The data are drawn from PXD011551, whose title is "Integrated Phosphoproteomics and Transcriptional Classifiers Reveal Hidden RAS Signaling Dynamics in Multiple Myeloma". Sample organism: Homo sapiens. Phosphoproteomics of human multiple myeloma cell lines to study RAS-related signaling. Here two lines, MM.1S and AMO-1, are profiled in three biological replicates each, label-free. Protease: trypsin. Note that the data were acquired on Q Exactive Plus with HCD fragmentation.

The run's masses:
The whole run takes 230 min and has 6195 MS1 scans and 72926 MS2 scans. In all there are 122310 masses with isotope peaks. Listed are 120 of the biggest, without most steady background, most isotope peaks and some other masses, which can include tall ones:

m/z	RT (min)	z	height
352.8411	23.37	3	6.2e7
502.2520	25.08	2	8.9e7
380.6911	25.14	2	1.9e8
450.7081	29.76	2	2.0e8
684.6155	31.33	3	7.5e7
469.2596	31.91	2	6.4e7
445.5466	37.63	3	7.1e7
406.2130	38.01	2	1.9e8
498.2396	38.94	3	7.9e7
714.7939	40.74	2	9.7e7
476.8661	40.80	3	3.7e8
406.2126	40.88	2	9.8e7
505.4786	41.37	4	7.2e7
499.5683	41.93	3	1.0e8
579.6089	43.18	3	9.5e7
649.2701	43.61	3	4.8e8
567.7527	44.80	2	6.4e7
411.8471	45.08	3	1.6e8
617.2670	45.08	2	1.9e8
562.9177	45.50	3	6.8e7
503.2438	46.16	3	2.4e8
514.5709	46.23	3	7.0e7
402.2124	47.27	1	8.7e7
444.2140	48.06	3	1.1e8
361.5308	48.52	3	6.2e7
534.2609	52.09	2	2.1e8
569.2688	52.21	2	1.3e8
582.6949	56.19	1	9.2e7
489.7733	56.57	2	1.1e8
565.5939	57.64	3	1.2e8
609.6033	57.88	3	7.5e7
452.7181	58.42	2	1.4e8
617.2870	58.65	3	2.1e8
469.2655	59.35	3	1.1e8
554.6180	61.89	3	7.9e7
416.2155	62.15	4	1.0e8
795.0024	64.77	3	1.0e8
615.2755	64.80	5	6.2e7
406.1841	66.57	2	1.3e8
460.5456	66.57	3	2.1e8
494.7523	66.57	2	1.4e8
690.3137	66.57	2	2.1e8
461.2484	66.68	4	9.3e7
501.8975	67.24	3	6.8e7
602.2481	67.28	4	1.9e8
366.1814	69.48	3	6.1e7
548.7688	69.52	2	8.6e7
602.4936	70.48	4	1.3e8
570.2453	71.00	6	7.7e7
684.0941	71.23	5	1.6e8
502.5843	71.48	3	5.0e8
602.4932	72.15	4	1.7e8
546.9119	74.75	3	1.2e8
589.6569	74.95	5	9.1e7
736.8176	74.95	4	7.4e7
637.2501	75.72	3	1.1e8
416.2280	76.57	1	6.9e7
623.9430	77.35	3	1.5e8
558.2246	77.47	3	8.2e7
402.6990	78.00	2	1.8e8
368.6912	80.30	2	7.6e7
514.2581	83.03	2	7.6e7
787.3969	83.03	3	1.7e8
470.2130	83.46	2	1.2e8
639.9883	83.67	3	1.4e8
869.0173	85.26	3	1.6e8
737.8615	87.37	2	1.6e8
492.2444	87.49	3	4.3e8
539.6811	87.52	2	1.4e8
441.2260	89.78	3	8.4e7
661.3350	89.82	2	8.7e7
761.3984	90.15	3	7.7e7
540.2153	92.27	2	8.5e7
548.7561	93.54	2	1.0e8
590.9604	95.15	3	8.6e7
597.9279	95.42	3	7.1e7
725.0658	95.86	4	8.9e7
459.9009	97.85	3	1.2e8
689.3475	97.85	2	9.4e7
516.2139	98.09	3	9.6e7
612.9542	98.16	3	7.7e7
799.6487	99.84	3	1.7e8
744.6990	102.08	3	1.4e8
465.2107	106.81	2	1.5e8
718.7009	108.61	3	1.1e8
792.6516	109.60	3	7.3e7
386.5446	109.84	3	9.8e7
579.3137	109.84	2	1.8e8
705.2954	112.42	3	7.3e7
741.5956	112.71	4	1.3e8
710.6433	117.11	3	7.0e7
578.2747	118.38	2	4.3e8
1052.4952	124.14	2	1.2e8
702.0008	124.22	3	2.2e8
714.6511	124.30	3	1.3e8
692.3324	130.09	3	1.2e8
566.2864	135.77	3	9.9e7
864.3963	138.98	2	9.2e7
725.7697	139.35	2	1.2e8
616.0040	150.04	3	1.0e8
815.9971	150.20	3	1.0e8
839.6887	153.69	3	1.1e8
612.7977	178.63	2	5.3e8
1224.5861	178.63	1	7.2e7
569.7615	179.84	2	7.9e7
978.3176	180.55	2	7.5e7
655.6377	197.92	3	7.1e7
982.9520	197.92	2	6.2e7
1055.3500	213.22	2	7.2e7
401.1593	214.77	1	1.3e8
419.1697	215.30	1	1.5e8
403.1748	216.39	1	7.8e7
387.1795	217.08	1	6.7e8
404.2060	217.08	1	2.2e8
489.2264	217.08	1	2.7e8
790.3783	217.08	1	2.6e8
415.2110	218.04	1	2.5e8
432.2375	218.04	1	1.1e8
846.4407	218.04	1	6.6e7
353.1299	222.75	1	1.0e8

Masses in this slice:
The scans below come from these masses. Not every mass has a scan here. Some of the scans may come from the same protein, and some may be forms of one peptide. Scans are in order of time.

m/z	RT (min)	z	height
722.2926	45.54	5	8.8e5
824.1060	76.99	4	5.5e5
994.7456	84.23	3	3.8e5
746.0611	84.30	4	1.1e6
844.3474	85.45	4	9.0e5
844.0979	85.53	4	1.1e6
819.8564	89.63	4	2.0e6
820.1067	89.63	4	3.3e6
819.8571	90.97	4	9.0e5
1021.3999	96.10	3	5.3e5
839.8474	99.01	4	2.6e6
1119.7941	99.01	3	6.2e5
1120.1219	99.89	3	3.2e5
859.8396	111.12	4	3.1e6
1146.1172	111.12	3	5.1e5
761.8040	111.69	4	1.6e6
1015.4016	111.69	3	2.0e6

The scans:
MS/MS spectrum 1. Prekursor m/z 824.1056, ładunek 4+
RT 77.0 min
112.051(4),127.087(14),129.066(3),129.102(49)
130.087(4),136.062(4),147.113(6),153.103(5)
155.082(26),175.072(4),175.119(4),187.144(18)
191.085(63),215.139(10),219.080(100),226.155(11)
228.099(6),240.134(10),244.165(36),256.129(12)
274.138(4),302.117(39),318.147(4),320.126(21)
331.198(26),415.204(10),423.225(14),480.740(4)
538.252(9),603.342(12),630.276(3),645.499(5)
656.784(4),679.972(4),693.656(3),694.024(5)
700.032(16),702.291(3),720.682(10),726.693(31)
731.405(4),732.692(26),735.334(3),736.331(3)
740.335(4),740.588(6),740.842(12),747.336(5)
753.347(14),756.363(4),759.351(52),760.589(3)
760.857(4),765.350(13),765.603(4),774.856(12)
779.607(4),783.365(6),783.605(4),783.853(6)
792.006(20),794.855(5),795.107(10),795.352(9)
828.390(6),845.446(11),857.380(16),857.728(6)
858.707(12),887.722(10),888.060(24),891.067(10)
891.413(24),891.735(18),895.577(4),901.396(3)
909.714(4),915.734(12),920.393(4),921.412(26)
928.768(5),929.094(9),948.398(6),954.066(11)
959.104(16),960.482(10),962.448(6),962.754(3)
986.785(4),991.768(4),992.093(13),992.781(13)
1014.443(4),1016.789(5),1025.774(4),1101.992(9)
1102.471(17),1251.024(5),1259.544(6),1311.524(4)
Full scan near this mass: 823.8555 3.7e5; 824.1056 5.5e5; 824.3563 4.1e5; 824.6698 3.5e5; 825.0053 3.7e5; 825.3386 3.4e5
Interpreted peaks:
m/z 219.08: b2+
m/z 191.09: a2+
m/z 129.10: y1-H2O+
m/z 302.12: b3-H2O+
m/z 244.17: y2+
m/z 155.08: b2-CH4SO+
m/z 331.20: y3+
m/z 320.13: b3+
m/z 423.23: y8++
m/z 603.34: y6+
m/z 256.13: b3-CH4SO+
m/z 954.07: y26+++
m/z 845.45: y8+
m/z 226.16: y2-H2O+
m/z 415.20: b4-H2O+
m/z 960.48: y9+
m/z 538.25: y10++
m/z 1101.99: y20-H3PO4++
m/z 147.11: y1+
m/z 1259.54: y12-H3PO4+
m/z 920.39: y25+++
m/z 991.77: y27+++
m/z 480.74: y9++
m/z 130.09: y1-NH3+
m/z 731.41: y7+
m/z 736.33: b8+ iso1
m/z 735.33: b8+
m/z 630.28: y12-H3PO4++
Best hit: M[Oxidation]ATLTSGGEKPNKDLESC[Carbamidomethyl]S[Phospho]DDDNQGSKSPK picked at isotope +1
ID confidence: good, 85%
Competing matches: M[Oxidation]ATLTSGGEKPNKDLES[Phospho]C[Carbamidomethyl]SDDDNQGSKSPK picked at isotope +1, speculative, 10%
Source protein: G patch domain-containing protein 4 (GPATCH4, Q5T3I0)

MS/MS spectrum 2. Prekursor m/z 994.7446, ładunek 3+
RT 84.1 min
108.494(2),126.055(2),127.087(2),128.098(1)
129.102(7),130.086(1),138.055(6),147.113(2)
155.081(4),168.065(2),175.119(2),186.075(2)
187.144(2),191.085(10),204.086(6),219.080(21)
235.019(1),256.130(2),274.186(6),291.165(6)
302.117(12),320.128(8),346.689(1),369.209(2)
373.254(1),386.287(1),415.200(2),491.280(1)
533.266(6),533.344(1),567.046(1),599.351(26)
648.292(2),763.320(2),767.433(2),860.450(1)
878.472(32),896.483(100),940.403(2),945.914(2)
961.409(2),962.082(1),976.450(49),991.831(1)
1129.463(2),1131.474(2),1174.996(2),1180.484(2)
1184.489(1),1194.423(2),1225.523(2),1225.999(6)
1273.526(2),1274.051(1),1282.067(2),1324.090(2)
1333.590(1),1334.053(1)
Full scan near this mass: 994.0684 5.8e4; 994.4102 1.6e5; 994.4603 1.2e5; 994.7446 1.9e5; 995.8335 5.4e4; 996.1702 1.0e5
Interpreted peaks:
m/z 219.08: b2+
m/z 302.12: b3-H2O+
m/z 191.09: a2+
m/z 320.13: b3+
m/z 129.10: y1-H2O+
m/z 533.27: y5+
m/z 291.17: y3+
m/z 155.08: b2-CH4SO+
m/z 415.20: b4-H2O+
m/z 1225.52: y23-H3PO4++
m/z 1131.47: y21-H3PO4++
m/z 1282.07: y24-H3PO4++
m/z 763.32: y7+
m/z 1180.48: y21++
m/z 256.13: b3-CH4SO+
m/z 648.29: y6+
m/z 147.11: y1+
m/z 1175.00: y22-H3PO4++
m/z 961.41: prec-H3PO4+++
m/z 1194.42: y11-H3PO4+
m/z 130.09: y1-NH3+
Best hit: M[Oxidation]ATLTSGGEKPNKDLESC[Carbamidomethyl]S[Phospho]DDDNQGSK picked at isotope +2
ID confidence: tentative, 45%
Competing matches: M[Oxidation]ATLTSGGEKPNKDLES[Phospho]C[Carbamidomethyl]SDDDNQGSK picked at isotope +2, tentative, 45%
Source protein: G patch domain-containing protein 4 (GPATCH4, Q5T3I0)

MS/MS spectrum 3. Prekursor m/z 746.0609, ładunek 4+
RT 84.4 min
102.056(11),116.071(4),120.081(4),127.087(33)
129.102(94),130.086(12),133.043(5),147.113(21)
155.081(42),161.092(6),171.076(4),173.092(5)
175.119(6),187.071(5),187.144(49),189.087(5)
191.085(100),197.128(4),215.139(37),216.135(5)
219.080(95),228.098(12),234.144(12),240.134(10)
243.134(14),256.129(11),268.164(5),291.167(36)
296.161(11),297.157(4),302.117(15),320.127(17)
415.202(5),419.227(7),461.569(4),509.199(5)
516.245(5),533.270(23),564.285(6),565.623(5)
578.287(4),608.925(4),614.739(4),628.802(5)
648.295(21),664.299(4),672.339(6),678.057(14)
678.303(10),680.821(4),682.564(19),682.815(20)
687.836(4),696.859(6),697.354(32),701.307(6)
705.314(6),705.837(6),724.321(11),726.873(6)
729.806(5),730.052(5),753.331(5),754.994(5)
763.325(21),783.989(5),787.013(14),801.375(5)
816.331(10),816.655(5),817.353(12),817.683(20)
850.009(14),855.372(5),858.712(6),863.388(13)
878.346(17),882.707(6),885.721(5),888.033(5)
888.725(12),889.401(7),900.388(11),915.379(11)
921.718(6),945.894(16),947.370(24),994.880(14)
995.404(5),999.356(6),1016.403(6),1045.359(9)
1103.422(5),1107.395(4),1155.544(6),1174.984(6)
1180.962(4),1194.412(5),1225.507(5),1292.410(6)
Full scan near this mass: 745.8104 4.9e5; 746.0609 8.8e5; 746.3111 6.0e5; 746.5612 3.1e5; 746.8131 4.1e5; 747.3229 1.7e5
Interpreted peaks:
m/z 191.09: a2+
m/z 219.08: b2+
m/z 129.10: y1-H2O+
m/z 187.14: internal TL-CO
m/z 155.08: b2-CH4SO+
m/z 215.14: internal TL
m/z 291.17: y3+
m/z 697.35: internal PNKDLE
m/z 947.37: y9-H3PO4+
m/z 533.27: y5+
m/z 147.11: y1+
m/z 763.33: y7+
m/z 648.30: y6+
m/z 320.13: b3+
m/z 878.35: y8+
m/z 945.89: y17-H3PO4++
m/z 302.12: b3-H2O+
m/z 243.13: internal LE
m/z 994.88: y17++
m/z 850.01: y23+++
m/z 234.14: y2+
m/z 130.09: y1-NH3+
m/z 256.13: b3-CH4SO+
m/z 102.06: E immonium
m/z 816.33: y22+++
m/z 419.23: y4+
m/z 1292.41: y11+
m/z 161.09: internal TS-CO
m/z 173.09: internal AT
m/z 187.07: internal GE
m/z 729.81: prec-CH4SO++++
m/z 216.14: y2-H2O+
m/z 415.20: b4-H2O+
m/z 730.05: prec-CH4SO++++ iso1
m/z 816.66: b22+++
m/z 516.25: b5-H2O+
m/z 189.09: internal TS
m/z 133.04: C(cam) immonium
m/z 197.13: internal TL-H2O
m/z 171.08: internal TS-H2O
m/z 1107.40: y10-H3PO4+
Best hit: M[Oxidation]ATLTSGGEKPNKDLESC[Carbamidomethyl]S[Phospho]DDDNQGSK picked at isotope +1
ID confidence: good, 90%
Competing matches: M[Oxidation]ATLTSGGEKPNKDLES[Phospho]C[Carbamidomethyl]SDDDNQGSK picked at isotope +1, speculative, 5%
Source protein: G patch domain-containing protein 4 (GPATCH4, Q5T3I0)

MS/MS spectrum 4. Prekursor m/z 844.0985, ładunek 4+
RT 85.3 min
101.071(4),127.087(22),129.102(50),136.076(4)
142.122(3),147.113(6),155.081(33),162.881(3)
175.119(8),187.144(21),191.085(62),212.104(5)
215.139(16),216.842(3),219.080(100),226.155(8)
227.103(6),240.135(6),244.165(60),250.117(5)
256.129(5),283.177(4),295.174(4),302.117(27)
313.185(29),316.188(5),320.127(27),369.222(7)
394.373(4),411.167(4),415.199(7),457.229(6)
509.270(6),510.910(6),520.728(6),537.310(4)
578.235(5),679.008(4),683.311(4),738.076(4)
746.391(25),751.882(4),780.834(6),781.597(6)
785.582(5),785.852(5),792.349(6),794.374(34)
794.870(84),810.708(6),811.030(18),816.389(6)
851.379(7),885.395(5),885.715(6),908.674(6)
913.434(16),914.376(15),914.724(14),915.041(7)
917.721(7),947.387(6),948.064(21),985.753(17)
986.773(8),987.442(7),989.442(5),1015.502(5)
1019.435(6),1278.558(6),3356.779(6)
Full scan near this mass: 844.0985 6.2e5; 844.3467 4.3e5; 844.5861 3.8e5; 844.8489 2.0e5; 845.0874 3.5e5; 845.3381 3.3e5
Interpreted peaks:
m/z 219.08: b2+
m/z 191.09: a2+
m/z 244.17: y2+
m/z 129.10: y1-H2O+
m/z 155.08: b2-CH4SO+
m/z 313.19: y3-H3PO4+
m/z 302.12: b3-H2O+
m/z 320.13: b3+
m/z 226.16: y2-H2O+
m/z 415.20: b4-H2O+
m/z 147.11: y1+
m/z 520.73: y9++
m/z 578.24: y10++
m/z 316.19: internal TLT
m/z 256.13: b3-CH4SO+
m/z 683.31: y6+
m/z 411.17: y3+
m/z 101.07: Q immonium
Best hit: M[Oxidation]ATLTSGGEKPNKDLES[Phospho]C[Carbamidomethyl]SDDDNQGSKS[Phospho]PK picked at isotope +1
ID confidence: speculative, 25%
Competing matches: M[Oxidation]ATLTS[Phospho]GGEKPNKDLESC[Carbamidomethyl]SDDDNQGSKS[Phospho]PK picked at isotope +1, speculative, 25%; M[Oxidation]ATLTSGGEKPNKDLESC[Carbamidomethyl]S[Phospho]DDDNQGSKS[Phospho]PK picked at isotope +1, speculative, 25%; M[Oxidation]ATLT[Phospho]SGGEKPNKDLESC[Carbamidomethyl]SDDDNQGSKS[Phospho]PK picked at isotope +1, speculative, 10%
Source protein: G patch domain-containing protein 4 (GPATCH4, Q5T3I0)

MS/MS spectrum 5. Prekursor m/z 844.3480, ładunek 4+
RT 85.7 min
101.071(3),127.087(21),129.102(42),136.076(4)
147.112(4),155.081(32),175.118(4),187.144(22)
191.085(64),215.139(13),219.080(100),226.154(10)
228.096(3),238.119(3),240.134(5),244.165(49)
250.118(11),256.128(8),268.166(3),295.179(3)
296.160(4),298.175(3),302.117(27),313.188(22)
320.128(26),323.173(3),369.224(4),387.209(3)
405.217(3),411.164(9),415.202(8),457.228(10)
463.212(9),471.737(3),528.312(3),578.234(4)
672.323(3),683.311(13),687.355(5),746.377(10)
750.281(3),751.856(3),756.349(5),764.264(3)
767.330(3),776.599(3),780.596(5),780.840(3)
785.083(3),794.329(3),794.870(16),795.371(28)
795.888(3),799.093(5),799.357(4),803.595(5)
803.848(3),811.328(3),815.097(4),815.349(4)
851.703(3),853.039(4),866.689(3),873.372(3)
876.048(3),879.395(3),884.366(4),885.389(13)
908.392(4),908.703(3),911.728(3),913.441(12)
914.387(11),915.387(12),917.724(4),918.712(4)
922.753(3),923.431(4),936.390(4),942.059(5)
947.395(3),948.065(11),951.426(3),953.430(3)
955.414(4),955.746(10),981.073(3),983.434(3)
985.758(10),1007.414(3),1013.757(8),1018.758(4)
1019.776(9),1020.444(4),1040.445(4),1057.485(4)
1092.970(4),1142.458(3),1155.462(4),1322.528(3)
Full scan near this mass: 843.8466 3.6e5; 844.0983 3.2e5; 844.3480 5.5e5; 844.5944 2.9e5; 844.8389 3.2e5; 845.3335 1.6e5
Interpreted peaks:
m/z 219.08: b2+
m/z 191.09: a2+
m/z 244.17: y2+
m/z 129.10: y1-H2O+
m/z 155.08: b2-CH4SO+
m/z 302.12: b3-H2O+
m/z 320.13: b3+
m/z 313.19: y3-H3PO4+
m/z 187.14: internal TL-CO
m/z 215.14: internal TL
m/z 683.31: y6+
m/z 226.15: y2-H2O+
m/z 463.21: y8++
m/z 411.16: y3+
m/z 415.20: b4-H2O+
m/z 256.13: b3-CH4SO+
m/z 147.11: y1+
m/z 1155.46: y10+
m/z 1040.45: y9+
m/z 908.39: y8-NH3+
m/z 578.23: y10++
m/z 1057.49: y10-H3PO4+
m/z 101.07: Q immonium
m/z 528.31: y5-H3PO4+
m/z 471.74: y9-H3PO4++
m/z 750.28: y13-H3PO4++
Best hit: M[Oxidation]ATLTSGGEKPNKDLESC[Carbamidomethyl]S[Phospho]DDDNQGSKS[Phospho]PK picked at isotope +2
ID confidence: speculative, 25%
Competing matches: M[Oxidation]ATLTS[Phospho]GGEKPNKDLESC[Carbamidomethyl]SDDDNQGSKS[Phospho]PK picked at isotope +2, speculative, 25%; M[Oxidation]ATLTSGGEKPNKDLES[Phospho]C[Carbamidomethyl]SDDDNQGSKS[Phospho]PK picked at isotope +2, speculative, 15%; M[Oxidation]ATLT[Phospho]SGGEKPNKDLESC[Carbamidomethyl]SDDDNQGSKS[Phospho]PK picked at isotope +2, speculative, 10%
Source protein: G patch domain-containing protein 4 (GPATCH4, Q5T3I0), if the peptide is right

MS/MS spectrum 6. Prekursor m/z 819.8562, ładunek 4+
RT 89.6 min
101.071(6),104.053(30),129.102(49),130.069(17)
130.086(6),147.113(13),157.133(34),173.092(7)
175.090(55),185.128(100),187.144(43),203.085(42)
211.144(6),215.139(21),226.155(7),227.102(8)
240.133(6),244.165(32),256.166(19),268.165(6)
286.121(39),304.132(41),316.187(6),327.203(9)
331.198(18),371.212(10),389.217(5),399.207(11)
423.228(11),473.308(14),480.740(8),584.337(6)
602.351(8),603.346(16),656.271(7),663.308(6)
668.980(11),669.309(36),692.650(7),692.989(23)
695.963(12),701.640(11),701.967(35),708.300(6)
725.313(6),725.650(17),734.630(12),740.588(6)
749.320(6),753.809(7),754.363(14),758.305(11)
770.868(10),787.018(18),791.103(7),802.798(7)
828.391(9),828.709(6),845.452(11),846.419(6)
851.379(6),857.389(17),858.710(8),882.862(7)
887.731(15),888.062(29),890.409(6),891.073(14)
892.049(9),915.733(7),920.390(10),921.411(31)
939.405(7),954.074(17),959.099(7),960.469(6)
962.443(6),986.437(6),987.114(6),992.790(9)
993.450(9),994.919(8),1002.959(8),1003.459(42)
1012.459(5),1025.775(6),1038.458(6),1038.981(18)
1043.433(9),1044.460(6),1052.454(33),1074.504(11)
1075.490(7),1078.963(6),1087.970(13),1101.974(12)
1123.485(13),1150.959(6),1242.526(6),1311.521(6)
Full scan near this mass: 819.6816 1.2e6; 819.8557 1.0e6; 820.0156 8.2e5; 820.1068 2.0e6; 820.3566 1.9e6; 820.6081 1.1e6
Interpreted peaks:
m/z 175.09: a2+
m/z 129.10: y1-H2O+
m/z 203.09: b2+
m/z 304.13: b3+
m/z 286.12: b3-H2O+
m/z 244.17: y2+
m/z 104.05: M immonium
m/z 331.20: y3+
m/z 954.07: y26+++
m/z 603.35: y6+
m/z 147.11: y1+
m/z 1101.97: y20-H3PO4++
m/z 399.21: b4-H2O+
m/z 423.23: y8++
m/z 845.45: y8+
m/z 920.39: y25+++
m/z 828.39: b16-NH3++
m/z 480.74: y9++
m/z 226.16: y2-H2O+
m/z 1075.49: y10+
m/z 753.81: y14-H3PO4++
m/z 802.80: y14++
m/z 960.47: y9+
m/z 101.07: Q immonium
m/z 1150.96: y20++
m/z 316.19: internal TLT
m/z 130.09: y1-NH3+
Best hit: MATLTSGGEKPNKDLES[Phospho]C[Carbamidomethyl]SDDDNQGSKSPK
ID confidence: tentative, 50%
Competing matches: MATLTSGGEKPNKDLESC[Carbamidomethyl]S[Phospho]DDDNQGSKSPK, tentative, 40%
Source protein: G patch domain-containing protein 4 (GPATCH4, Q5T3I0)

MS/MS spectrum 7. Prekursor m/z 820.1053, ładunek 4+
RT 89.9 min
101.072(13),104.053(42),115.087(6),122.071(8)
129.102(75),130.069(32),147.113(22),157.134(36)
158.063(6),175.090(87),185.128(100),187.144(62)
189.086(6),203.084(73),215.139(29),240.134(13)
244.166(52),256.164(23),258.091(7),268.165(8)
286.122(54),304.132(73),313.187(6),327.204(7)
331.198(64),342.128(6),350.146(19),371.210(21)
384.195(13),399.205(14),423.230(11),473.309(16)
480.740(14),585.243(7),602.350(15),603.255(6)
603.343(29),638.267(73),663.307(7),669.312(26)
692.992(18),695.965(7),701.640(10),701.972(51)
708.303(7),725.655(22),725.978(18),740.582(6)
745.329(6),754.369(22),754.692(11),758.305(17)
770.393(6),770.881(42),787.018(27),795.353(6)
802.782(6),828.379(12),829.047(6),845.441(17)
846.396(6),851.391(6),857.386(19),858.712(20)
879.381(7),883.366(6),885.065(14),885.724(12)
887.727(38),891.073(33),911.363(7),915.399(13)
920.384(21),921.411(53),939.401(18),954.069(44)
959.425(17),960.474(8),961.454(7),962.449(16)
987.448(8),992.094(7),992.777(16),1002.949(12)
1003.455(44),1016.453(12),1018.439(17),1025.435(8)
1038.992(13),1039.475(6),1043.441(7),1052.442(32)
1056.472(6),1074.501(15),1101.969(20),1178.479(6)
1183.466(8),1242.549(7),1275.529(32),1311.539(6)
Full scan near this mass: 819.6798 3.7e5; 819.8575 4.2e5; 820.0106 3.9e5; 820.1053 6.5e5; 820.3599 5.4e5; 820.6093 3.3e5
Interpreted peaks:
m/z 175.09: a2+
m/z 129.10: y1-H2O+
m/z 203.08: b2+
m/z 304.13: b3+
m/z 331.20: y3+
m/z 286.12: b3-H2O+
m/z 244.17: y2+
m/z 954.07: y26+++
m/z 104.05: M immonium
m/z 603.34: y6+
m/z 147.11: y1+
m/z 920.38: y25+++
m/z 1101.97: y20-H3PO4++
m/z 845.44: y8+
m/z 480.74: y9++
m/z 399.21: b4-H2O+
m/z 101.07: Q immonium
m/z 423.23: y8++
m/z 960.47: y9+
m/z 1025.44: y28+++
m/z 313.19: y3-H2O+
m/z 795.35: prec-H3PO4++++
Best hit: MATLTSGGEKPNKDLES[Phospho]C[Carbamidomethyl]SDDDNQGSKSPK picked at isotope +1
ID confidence: tentative, 40%
Competing matches: MATLTSGGEKPNKDLESC[Carbamidomethyl]S[Phospho]DDDNQGSKSPK picked at isotope +1, speculative, 30%; MATLTS[Phospho]GGEKPNKDLESC[Carbamidomethyl]SDDDNQGSKSPK picked at isotope +1, speculative, 15%
Source protein: G patch domain-containing protein 4 (GPATCH4, Q5T3I0)

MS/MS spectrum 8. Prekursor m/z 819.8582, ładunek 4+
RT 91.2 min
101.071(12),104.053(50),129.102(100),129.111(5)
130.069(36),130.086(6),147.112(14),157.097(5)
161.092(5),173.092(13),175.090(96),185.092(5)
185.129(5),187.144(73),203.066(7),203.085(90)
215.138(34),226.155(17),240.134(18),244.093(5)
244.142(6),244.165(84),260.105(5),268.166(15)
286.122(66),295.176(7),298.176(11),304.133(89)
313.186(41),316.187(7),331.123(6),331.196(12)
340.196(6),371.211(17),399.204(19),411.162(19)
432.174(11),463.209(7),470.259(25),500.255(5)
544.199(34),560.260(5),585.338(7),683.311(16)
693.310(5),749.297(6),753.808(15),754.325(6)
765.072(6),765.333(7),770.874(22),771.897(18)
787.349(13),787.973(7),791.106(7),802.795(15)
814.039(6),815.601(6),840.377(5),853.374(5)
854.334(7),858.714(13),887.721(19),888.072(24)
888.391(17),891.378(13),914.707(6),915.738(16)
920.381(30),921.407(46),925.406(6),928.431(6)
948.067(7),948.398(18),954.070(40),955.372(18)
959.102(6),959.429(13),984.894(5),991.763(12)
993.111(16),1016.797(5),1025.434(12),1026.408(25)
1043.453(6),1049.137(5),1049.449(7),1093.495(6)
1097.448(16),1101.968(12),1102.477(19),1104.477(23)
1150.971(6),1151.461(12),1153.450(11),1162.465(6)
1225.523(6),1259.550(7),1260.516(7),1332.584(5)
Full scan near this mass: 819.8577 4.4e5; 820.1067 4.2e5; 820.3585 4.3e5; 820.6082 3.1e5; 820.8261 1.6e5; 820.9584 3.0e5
Interpreted peaks:
m/z 129.10: y1-H2O+
m/z 175.09: a2+
m/z 203.09: b2+
m/z 304.13: b3+
m/z 244.17: y2+
m/z 187.14: internal TL-CO
m/z 286.12: b3-H2O+
m/z 104.05: M immonium
m/z 313.19: y3-H3PO4+
m/z 954.07: y26+++
m/z 215.14: internal TL
m/z 920.38: y25+++
m/z 1102.48: y20-H3PO4++ iso1
m/z 411.16: y3+
m/z 399.20: b4-H2O+
m/z 226.16: y2-H2O+
m/z 683.31: y6+
m/z 802.80: y14++
m/z 753.81: y14-H3PO4++
m/z 147.11: y1+
m/z 891.38: y24+++
m/z 173.09: internal AT
m/z 1101.97: y20-H3PO4++
m/z 101.07: Q immonium
m/z 991.76: y27+++
m/z 1025.43: y28+++
m/z 298.18: internal TLT-H2O
m/z 585.34: y6-H3PO4+
m/z 1259.55: y12-H3PO4+
m/z 203.07: internal SD
m/z 463.21: y8++
m/z 316.19: internal TLT
m/z 130.09: y1-NH3+
m/z 925.41: y8+
m/z 1150.97: y20++
m/z 331.12: internal SGGE
m/z 815.60: prec-NH3++++
m/z 340.20: internal KPN
m/z 157.10: y3-H3PO4++
m/z 244.09: internal GGE
m/z 1049.14: y29+++
m/z 853.37: y22+++
m/z 500.26: b5-H2O+
Best hit: MATLTSGGEKPNKDLESC[Carbamidomethyl]SDDDNQGSKS[Phospho]PK
ID confidence: good, 95%
Source protein: G patch domain-containing protein 4 (GPATCH4, Q5T3I0)

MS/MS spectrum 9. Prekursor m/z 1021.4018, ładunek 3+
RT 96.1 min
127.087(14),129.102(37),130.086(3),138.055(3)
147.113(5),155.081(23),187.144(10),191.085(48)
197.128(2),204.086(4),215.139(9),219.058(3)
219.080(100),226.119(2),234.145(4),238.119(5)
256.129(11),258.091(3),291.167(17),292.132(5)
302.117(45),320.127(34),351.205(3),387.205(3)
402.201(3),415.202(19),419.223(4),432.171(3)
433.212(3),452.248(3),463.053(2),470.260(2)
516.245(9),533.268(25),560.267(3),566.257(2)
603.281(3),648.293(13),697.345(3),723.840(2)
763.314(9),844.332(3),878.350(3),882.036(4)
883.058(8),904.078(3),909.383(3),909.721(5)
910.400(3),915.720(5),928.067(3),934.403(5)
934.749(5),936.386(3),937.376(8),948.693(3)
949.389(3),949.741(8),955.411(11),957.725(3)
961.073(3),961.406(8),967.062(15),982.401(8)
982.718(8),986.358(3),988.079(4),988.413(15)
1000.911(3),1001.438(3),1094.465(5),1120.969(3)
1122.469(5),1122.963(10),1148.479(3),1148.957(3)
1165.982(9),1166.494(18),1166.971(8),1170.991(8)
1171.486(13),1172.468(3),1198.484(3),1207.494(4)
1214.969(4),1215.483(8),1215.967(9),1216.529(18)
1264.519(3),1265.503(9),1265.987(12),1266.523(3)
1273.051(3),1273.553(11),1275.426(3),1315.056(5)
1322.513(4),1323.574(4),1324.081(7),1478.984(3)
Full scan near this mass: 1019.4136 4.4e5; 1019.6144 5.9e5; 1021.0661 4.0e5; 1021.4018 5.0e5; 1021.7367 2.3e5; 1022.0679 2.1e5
Interpreted peaks:
m/z 219.08: b2+
m/z 191.09: a2+
m/z 302.12: b3-H2O+
m/z 129.10: y1-H2O+
m/z 320.13: b3+
m/z 533.27: y5+
m/z 155.08: b2-CH4SO+
m/z 415.20: b4-H2O+
m/z 291.17: y3+
m/z 988.41: prec-H3PO4+++ iso1
m/z 648.29: y6+
m/z 256.13: b3-CH4SO+
m/z 187.14: internal TL-CO
m/z 763.31: y7+
m/z 1265.50: y23-H3PO4++
m/z 215.14: internal TL
m/z 516.25: b5-H2O+
m/z 1215.48: b22-H3PO4++
m/z 147.11: y1+
m/z 292.13: a3+
m/z 988.08: prec-H3PO4+++
m/z 234.15: y2+
m/z 1214.97: y22-H3PO4++
m/z 419.22: y4+
m/z 402.20: y4-NH3+
m/z 433.21: b4+
m/z 130.09: y1-NH3+
m/z 603.28: b6-H2O+
m/z 878.35: y8+
m/z 197.13: internal TL-H2O
m/z 723.84: b14++
m/z 470.26: b5-CH4SO+
Best hit: M[Oxidation]ATLTSGGEKPNKDLES[Phospho]C[Carbamidomethyl]S[Phospho]DDDNQGSK picked at isotope +2
ID confidence: fair, 80%
Competing matches: M[Oxidation]ATLTS[Phospho]GGEKPNKDLES[Phospho]C[Carbamidomethyl]SDDDNQGSK picked at isotope +2, speculative, 10%
Source protein: G patch domain-containing protein 4 (GPATCH4, Q5T3I0)

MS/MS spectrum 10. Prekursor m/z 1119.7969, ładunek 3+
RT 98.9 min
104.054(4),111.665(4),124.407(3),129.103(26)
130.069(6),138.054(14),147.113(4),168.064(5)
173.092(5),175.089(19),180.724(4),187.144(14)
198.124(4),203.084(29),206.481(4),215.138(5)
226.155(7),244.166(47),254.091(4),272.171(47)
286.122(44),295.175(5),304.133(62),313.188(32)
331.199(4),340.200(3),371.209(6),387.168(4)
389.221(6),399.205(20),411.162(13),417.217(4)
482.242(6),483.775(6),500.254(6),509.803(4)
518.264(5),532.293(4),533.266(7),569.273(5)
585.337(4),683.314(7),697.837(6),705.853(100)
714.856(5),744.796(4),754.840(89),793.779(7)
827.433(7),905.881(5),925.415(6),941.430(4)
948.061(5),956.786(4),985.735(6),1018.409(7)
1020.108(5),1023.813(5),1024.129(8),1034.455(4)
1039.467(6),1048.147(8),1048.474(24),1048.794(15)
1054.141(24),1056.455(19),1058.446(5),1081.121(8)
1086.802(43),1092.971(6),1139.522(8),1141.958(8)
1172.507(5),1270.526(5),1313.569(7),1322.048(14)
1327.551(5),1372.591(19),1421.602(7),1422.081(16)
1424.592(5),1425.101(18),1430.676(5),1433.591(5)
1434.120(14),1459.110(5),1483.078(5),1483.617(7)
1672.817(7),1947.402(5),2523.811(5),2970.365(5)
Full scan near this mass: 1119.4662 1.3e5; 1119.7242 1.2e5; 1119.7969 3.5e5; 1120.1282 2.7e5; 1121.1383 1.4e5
Interpreted peaks:
m/z 304.13: b3+
m/z 244.17: y2+
m/z 286.12: b3-H2O+
m/z 1086.80: prec-H3PO4+++
m/z 313.19: y3-H3PO4+
m/z 203.08: b2+
m/z 129.10: y1-H2O+
m/z 399.21: b4-H2O+
m/z 175.09: a2+
m/z 411.16: y3+
m/z 1141.96: y20-H3PO4++
m/z 1421.60: y26-H3PO4++
m/z 226.16: y2-H2O+
m/z 827.43: y8-H3PO4+
m/z 683.31: y6+
m/z 1672.82: b16+
m/z 500.25: b5-H2O+
m/z 389.22: a4+
m/z 925.42: y8+
m/z 1327.55: y24-H3PO4++
m/z 1430.68: b14+
m/z 1172.51: y11-H3PO4+
m/z 518.26: b5+
m/z 1270.53: y22-H3PO4++
m/z 104.05: M immonium
m/z 585.34: y6-H3PO4+
m/z 147.11: y1+
m/z 417.22: b4+
m/z 340.20: internal KPN
Best hit: MATLTSGGEKPNKDLESC[Carbamidomethyl]S[Phospho]DDDNQGSKS[Phospho]PK picked at isotope +1
ID confidence: fair, 65%
Competing matches: MATLTSGGEKPNKDLES[Phospho]C[Carbamidomethyl]SDDDNQGSKS[Phospho]PK picked at isotope +1, speculative, 30%
Source protein: G patch domain-containing protein 4 (GPATCH4, Q5T3I0)

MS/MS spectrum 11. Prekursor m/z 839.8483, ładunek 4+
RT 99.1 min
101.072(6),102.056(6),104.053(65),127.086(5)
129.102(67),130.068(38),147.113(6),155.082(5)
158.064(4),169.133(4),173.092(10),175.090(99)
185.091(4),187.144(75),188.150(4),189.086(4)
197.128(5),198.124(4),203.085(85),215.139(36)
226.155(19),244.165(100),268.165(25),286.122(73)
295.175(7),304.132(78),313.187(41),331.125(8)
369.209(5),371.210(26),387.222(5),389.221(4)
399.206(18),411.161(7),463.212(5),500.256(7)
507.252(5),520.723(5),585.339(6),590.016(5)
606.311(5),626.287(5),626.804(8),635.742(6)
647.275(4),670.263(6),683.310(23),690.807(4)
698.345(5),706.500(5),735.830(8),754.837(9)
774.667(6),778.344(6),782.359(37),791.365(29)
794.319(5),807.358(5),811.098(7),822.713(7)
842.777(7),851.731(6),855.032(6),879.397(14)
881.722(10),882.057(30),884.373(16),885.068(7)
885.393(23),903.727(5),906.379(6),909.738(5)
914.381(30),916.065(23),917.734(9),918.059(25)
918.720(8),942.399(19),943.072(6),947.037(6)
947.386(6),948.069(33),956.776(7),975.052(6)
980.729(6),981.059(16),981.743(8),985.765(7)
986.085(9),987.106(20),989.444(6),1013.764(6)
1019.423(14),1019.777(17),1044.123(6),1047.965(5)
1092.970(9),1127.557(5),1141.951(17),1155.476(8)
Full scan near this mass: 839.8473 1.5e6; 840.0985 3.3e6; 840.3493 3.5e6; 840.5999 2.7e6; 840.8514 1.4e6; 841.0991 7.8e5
Against scan 8, this peptide measures about 79.96 Da heavier. Recurring here: scan 8's b2+, b3+, y1+, y2+, y3+, y6+ and y8++. Moved by the same mass, divided by the ion's charge: that scan's y14++ to 842.78, y25+++ to 947.04, y26+++ to 980.73.
Interpreted peaks:
m/z 244.17: y2+
m/z 175.09: a2+
m/z 203.09: b2+
m/z 304.13: b3+
m/z 187.14: internal TL-CO
m/z 286.12: b3-H2O+
m/z 129.10: y1-H2O+
m/z 104.05: M immonium
m/z 313.19: y3-H3PO4+
m/z 215.14: internal TL
m/z 683.31: y6+
m/z 226.16: y2-H2O+
m/z 399.21: b4-H2O+
m/z 1141.95: y20-H3PO4++
m/z 981.06: y26+++ iso1
m/z 173.09: internal AT
m/z 1155.48: y10+
m/z 331.13: internal SGGE
m/z 411.16: y3+
m/z 842.78: y14++
m/z 500.26: b5-H2O+
m/z 670.26: y12-H3PO4++
m/z 980.73: y26+++
m/z 585.34: y6-H3PO4+
m/z 101.07: Q immonium
m/z 147.11: y1+
m/z 102.06: E immonium
m/z 635.74: y11++
m/z 947.04: y25+++
m/z 626.29: y5+
m/z 520.72: y9++
m/z 463.21: y8++
m/z 387.22: internal ATLT
m/z 155.08: internal AT-H2O
m/z 197.13: internal TL-H2O
m/z 794.32: y20+++
m/z 189.09: internal TS
m/z 188.15: internal TL-CO iso1
Best hit: MATLTSGGEKPNKDLESC[Carbamidomethyl]S[Phospho]DDDNQGSKS[Phospho]PK
ID confidence: fair, 75%
Competing matches: MATLTSGGEKPNKDLES[Phospho]C[Carbamidomethyl]SDDDNQGSKS[Phospho]PK, speculative, 20%
Source protein: G patch domain-containing protein 4 (GPATCH4, Q5T3I0)

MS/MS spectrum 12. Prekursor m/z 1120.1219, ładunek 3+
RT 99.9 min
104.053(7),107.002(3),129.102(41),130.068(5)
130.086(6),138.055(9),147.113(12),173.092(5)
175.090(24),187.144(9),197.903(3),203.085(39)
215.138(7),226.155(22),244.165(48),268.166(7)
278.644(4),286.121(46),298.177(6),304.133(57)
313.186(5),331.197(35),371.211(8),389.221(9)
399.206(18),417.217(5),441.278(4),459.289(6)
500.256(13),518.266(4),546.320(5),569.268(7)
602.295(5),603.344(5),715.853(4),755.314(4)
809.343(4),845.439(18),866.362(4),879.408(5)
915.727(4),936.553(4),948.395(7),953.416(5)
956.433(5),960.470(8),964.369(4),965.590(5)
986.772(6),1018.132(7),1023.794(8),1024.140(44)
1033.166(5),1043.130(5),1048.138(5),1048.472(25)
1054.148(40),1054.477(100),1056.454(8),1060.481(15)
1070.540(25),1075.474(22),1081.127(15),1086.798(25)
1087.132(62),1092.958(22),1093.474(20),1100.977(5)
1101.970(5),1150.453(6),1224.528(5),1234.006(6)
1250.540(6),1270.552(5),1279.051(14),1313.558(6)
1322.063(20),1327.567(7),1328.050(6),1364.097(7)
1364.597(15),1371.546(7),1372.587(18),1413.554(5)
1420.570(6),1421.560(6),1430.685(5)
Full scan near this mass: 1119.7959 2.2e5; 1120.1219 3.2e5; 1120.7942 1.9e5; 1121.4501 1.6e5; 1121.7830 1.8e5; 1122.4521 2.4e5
Interpreted peaks:
m/z 1087.13: prec-H3PO4+++
m/z 304.13: b3+
m/z 244.17: y2+
m/z 286.12: b3-H2O+
m/z 129.10: y1-H2O+
m/z 203.09: b2+
m/z 331.20: y3+
m/z 175.09: a2+
m/z 226.16: y2-H2O+
m/z 1092.96: b20-H3PO4++
m/z 399.21: b4-H2O+
m/z 845.44: y8+
m/z 500.26: b5-H2O+
m/z 147.11: y1+
m/z 389.22: a4+
m/z 187.14: internal TL-CO
m/z 960.47: y9+
m/z 1371.55: y25-H3PO4++
m/z 215.14: internal TL
m/z 104.05: M immonium
m/z 1328.05: y24-H3PO4++
m/z 459.29: y4+
m/z 1420.57: y25++
m/z 1150.45: b21-H3PO4++
m/z 130.09: y1-NH3+
m/z 313.19: y3-H2O+
m/z 603.34: y6+
m/z 546.32: y5+
m/z 417.22: b4+
m/z 173.09: internal AT
m/z 518.27: b5+
m/z 441.28: y4-H2O+
Best hit: MATLTSGGEKPN[Deamidated]KDLES[Phospho]C[Carbamidomethyl]S[Phospho]DDDNQGSKSPK picked at isotope +1
ID confidence: tentative, 60%
Competing matches: MATLTSGGEKPNKDLES[Phospho]C[Carbamidomethyl]S[Phospho]DDDNQGSKSPK picked at isotope +2, speculative, 25%
Source protein: G patch domain-containing protein 4 (GPATCH4, Q5T3I0)

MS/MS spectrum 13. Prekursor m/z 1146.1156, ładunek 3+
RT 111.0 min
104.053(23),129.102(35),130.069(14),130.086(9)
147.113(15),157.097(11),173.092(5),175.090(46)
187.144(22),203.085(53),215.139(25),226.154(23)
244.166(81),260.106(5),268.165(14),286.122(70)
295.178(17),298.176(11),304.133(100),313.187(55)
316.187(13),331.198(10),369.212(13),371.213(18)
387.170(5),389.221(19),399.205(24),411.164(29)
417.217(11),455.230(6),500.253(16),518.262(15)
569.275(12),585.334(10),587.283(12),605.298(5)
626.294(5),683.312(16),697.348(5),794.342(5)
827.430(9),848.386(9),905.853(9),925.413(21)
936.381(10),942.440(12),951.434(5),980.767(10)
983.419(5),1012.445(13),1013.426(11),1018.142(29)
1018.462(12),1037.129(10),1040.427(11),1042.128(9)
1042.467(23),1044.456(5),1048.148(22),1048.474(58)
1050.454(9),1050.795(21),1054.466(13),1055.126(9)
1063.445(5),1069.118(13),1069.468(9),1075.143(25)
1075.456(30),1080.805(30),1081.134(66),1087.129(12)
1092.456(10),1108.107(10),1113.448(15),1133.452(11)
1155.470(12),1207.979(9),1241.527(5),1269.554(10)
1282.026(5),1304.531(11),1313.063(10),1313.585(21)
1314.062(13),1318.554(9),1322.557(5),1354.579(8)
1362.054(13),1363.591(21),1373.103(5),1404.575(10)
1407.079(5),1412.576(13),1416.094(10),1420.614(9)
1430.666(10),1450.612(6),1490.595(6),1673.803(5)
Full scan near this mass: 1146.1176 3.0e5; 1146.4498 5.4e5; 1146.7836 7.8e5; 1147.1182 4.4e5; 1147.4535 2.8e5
Relative to scan 8, this peptide measures about 159.92 Da heavier. The peaks in common include scan 8's b2+, b3+, y1+, y2+, y3+, y6+ and y8+.
Interpreted peaks:
m/z 304.13: b3+
m/z 244.17: y2+
m/z 286.12: b3-H2O+
m/z 313.19: y3-H3PO4+
m/z 203.09: b2+
m/z 175.09: a2+
m/z 129.10: y1-H2O+
m/z 411.16: y3+
m/z 215.14: internal TL
m/z 399.21: b4-H2O+
m/z 226.15: y2-H2O+
m/z 104.05: M immonium
m/z 187.14: internal TL-CO
m/z 925.41: y8+
m/z 389.22: a4+
m/z 683.31: y6+
m/z 500.25: b5-H2O+
m/z 147.11: y1+
m/z 518.26: b5+
m/z 1113.45: prec-H3PO4+++
m/z 316.19: internal TLT
m/z 1155.47: y10+
m/z 587.28: b6-H2O+
m/z 298.18: internal TLT-H2O
m/z 417.22: b4+
m/z 157.10: y3-H3PO4++
m/z 1092.46: b20-H3PO4++
m/z 585.33: y6-H3PO4+
m/z 827.43: y8-H3PO4+
m/z 130.09: y1-NH3+
m/z 848.39: b9+
m/z 173.09: internal AT
m/z 626.29: y5+
m/z 605.30: b6+
m/z 794.34: y7-NH3+
m/z 951.43: b18-H3PO4++
m/z 697.35: internal PNKDLE
Best hit: MATLTSGGEKPNKDLES[Phospho]C[Carbamidomethyl]S[Phospho]DDDNQGSKS[Phospho]PK
ID confidence: good, 85%
Source protein: G patch domain-containing protein 4 (GPATCH4, Q5T3I0)

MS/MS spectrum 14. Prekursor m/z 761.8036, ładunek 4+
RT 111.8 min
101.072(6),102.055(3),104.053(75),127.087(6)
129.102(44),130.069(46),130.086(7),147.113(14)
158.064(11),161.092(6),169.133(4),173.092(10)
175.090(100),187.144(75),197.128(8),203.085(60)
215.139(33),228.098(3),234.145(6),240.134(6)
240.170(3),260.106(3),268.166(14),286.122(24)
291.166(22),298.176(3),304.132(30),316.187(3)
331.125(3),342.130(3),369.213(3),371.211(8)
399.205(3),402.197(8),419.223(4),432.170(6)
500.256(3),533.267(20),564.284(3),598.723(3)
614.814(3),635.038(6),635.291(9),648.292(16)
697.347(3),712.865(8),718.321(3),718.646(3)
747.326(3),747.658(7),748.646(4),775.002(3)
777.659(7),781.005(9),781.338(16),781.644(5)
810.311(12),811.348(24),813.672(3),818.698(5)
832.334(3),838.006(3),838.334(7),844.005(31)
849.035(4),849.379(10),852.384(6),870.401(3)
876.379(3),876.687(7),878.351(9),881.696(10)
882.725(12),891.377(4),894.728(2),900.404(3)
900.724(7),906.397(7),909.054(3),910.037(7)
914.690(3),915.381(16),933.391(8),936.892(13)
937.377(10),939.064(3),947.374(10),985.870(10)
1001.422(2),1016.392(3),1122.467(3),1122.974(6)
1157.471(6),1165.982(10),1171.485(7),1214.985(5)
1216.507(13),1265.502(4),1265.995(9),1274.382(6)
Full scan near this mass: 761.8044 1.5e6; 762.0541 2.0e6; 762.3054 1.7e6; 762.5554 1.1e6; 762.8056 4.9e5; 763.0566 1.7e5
Compared with scan 8, this peptide measures about 232.22 Da lighter. Recurring here: scan 8's b2+, b3+ and y1+.
Interpreted peaks:
m/z 175.09: a2+
m/z 104.05: M immonium
m/z 203.09: b2+
m/z 129.10: y1-H2O+
m/z 304.13: b3+
m/z 286.12: b3-H2O+
m/z 291.17: y3+
m/z 533.27: y5+
m/z 648.29: y6+
m/z 147.11: y1+
m/z 947.37: y9-H3PO4+
m/z 985.87: y17-H3PO4++
m/z 1266.00: y23-H3PO4++ iso1
m/z 878.35: y8+
m/z 402.20: y4-NH3+
m/z 130.09: y1-NH3+
m/z 234.15: y2+
m/z 101.07: Q immonium
m/z 1214.99: y22-H3PO4++
m/z 419.22: y4+
m/z 1265.50: y23-H3PO4++
m/z 500.26: b5-H2O+
m/z 331.13: internal SGGE
m/z 399.21: b4-H2O+
m/z 697.35: internal PNKDLE
m/z 316.19: internal TLT
m/z 102.06: E immonium
m/z 298.18: internal TLT-H2O
Best hit: MATLTSGGEKPNKDLES[Phospho]C[Carbamidomethyl]S[Phospho]DDDNQGSK
ID confidence: good, 90%
Source protein: G patch domain-containing protein 4 (GPATCH4, Q5T3I0)

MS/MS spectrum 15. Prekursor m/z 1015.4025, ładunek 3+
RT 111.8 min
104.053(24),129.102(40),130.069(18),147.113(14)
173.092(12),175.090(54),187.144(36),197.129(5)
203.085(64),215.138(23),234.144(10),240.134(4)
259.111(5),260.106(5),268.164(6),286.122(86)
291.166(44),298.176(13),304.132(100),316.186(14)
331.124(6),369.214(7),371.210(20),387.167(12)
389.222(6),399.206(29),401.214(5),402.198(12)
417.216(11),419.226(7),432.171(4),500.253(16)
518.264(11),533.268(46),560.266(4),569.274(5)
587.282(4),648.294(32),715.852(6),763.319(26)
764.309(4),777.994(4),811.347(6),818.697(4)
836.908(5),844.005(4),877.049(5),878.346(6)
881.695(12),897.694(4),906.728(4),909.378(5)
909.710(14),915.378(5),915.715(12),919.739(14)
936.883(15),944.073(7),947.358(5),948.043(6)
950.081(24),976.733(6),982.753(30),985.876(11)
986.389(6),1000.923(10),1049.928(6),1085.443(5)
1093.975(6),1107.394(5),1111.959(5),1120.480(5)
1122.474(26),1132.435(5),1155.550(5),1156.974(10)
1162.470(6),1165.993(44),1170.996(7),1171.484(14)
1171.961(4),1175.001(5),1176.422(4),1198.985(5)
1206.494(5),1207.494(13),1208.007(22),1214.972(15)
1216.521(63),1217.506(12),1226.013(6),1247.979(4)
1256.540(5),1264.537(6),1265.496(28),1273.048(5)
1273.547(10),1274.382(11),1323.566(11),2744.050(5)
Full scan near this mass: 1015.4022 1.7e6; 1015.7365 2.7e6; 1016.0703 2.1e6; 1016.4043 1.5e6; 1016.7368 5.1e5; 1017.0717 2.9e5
The same neutral mass as scan 14, at another charge and at about the same time. Shared peaks include that scan's b3+, y1+, y2+, y3+, y4+, y5+, y6+ and y8+.
Interpreted peaks:
m/z 304.13: b3+
m/z 286.12: b3-H2O+
m/z 203.09: b2+
m/z 175.09: a2+
m/z 533.27: y5+
m/z 291.17: y3+
m/z 129.10: y1-H2O+
m/z 187.14: internal TL-CO
m/z 648.29: y6+
m/z 399.21: b4-H2O+
m/z 1265.50: y23-H3PO4++
m/z 763.32: y7+
m/z 104.05: M immonium
m/z 215.14: internal TL
m/z 500.25: b5-H2O+
m/z 1214.97: y22-H3PO4++
m/z 147.11: y1+
m/z 316.19: internal TLT
m/z 298.18: internal TLT-H2O
m/z 173.09: internal AT
m/z 402.20: y4-NH3+
m/z 985.88: y17-H3PO4++
m/z 518.26: b5+
m/z 417.22: b4+
m/z 234.14: y2+
m/z 419.23: y4+
m/z 715.85: b14++
m/z 389.22: a4+
m/z 1049.93: y18-H3PO4++
m/z 878.35: y8+
m/z 331.12: internal SGGE
m/z 948.04: y25+++
m/z 1107.39: y10-H3PO4+
m/z 401.21: y4-H2O+
m/z 836.91: b16++
m/z 197.13: internal TL-H2O
m/z 1132.44: b20-H2O++
m/z 587.28: b6-H2O+
Best hit: MATLTSGGEKPNKDLES[Phospho]C[Carbamidomethyl]S[Phospho]DDDNQGSK
ID confidence: firm, 99%
Source protein: G patch domain-containing protein 4 (GPATCH4, Q5T3I0)

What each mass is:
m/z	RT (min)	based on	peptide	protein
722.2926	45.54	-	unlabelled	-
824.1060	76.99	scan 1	M[Oxidation]ATLTSGGEKPNKDLESC[Carbamidomethyl]S[Phospho]DDDNQGSKSPK picked at isotope +1 (site uncertain)	GPATCH4
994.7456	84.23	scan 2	M[Oxidation]ATLTSGGEKPNKDLESC[Carbamidomethyl]S[Phospho]DDDNQGSK picked at isotope +2 (site uncertain)	GPATCH4
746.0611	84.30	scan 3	M[Oxidation]ATLTSGGEKPNKDLESC[Carbamidomethyl]S[Phospho]DDDNQGSK picked at isotope +1 (site uncertain)	GPATCH4
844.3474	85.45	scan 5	M[Oxidation]ATLTSGGEKPNKDLESC[Carbamidomethyl]S[Phospho]DDDNQGSKS[Phospho]PK picked at isotope +2 (only a guess)	GPATCH4, if the peptide is right
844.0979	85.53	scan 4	M[Oxidation]ATLTSGGEKPNKDLES[Phospho]C[Carbamidomethyl]SDDDNQGSKS[Phospho]PK picked at isotope +1 (site uncertain)	GPATCH4
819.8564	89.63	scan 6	MATLTSGGEKPNKDLES[Phospho]C[Carbamidomethyl]SDDDNQGSKSPK (site uncertain)	GPATCH4
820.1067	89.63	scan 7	MATLTSGGEKPNKDLES[Phospho]C[Carbamidomethyl]SDDDNQGSKSPK picked at isotope +1 (site uncertain)	GPATCH4
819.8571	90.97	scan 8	MATLTSGGEKPNKDLESC[Carbamidomethyl]SDDDNQGSKS[Phospho]PK	GPATCH4
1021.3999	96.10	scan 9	M[Oxidation]ATLTSGGEKPNKDLES[Phospho]C[Carbamidomethyl]S[Phospho]DDDNQGSK picked at isotope +2 (site uncertain)	GPATCH4
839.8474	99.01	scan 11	MATLTSGGEKPNKDLESC[Carbamidomethyl]S[Phospho]DDDNQGSKS[Phospho]PK (site uncertain)	GPATCH4
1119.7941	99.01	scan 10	MATLTSGGEKPNKDLESC[Carbamidomethyl]S[Phospho]DDDNQGSKS[Phospho]PK picked at isotope +1 (site uncertain)	GPATCH4
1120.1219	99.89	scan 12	MATLTSGGEKPN[Deamidated]KDLES[Phospho]C[Carbamidomethyl]S[Phospho]DDDNQGSKSPK picked at isotope +1 (uncertain)	GPATCH4
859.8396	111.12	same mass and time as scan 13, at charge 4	MATLTSGGEKPNKDLES[Phospho]C[Carbamidomethyl]S[Phospho]DDDNQGSKS[Phospho]PK	GPATCH4
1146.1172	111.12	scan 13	MATLTSGGEKPNKDLES[Phospho]C[Carbamidomethyl]S[Phospho]DDDNQGSKS[Phospho]PK	GPATCH4
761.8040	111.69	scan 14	MATLTSGGEKPNKDLES[Phospho]C[Carbamidomethyl]S[Phospho]DDDNQGSK	GPATCH4
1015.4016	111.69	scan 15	MATLTSGGEKPNKDLES[Phospho]C[Carbamidomethyl]S[Phospho]DDDNQGSK	GPATCH4

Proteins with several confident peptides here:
- Scans 1, 2, 3, 4, 6, 7, 8, 9, 10, 11, 12, 13, 14 and 15: 2 peptides of G patch domain-containing protein 4 (GPATCH4, Q5T3I0). These scans cover residues 112-141 of its 446 residues. Scan 5 may belong here too.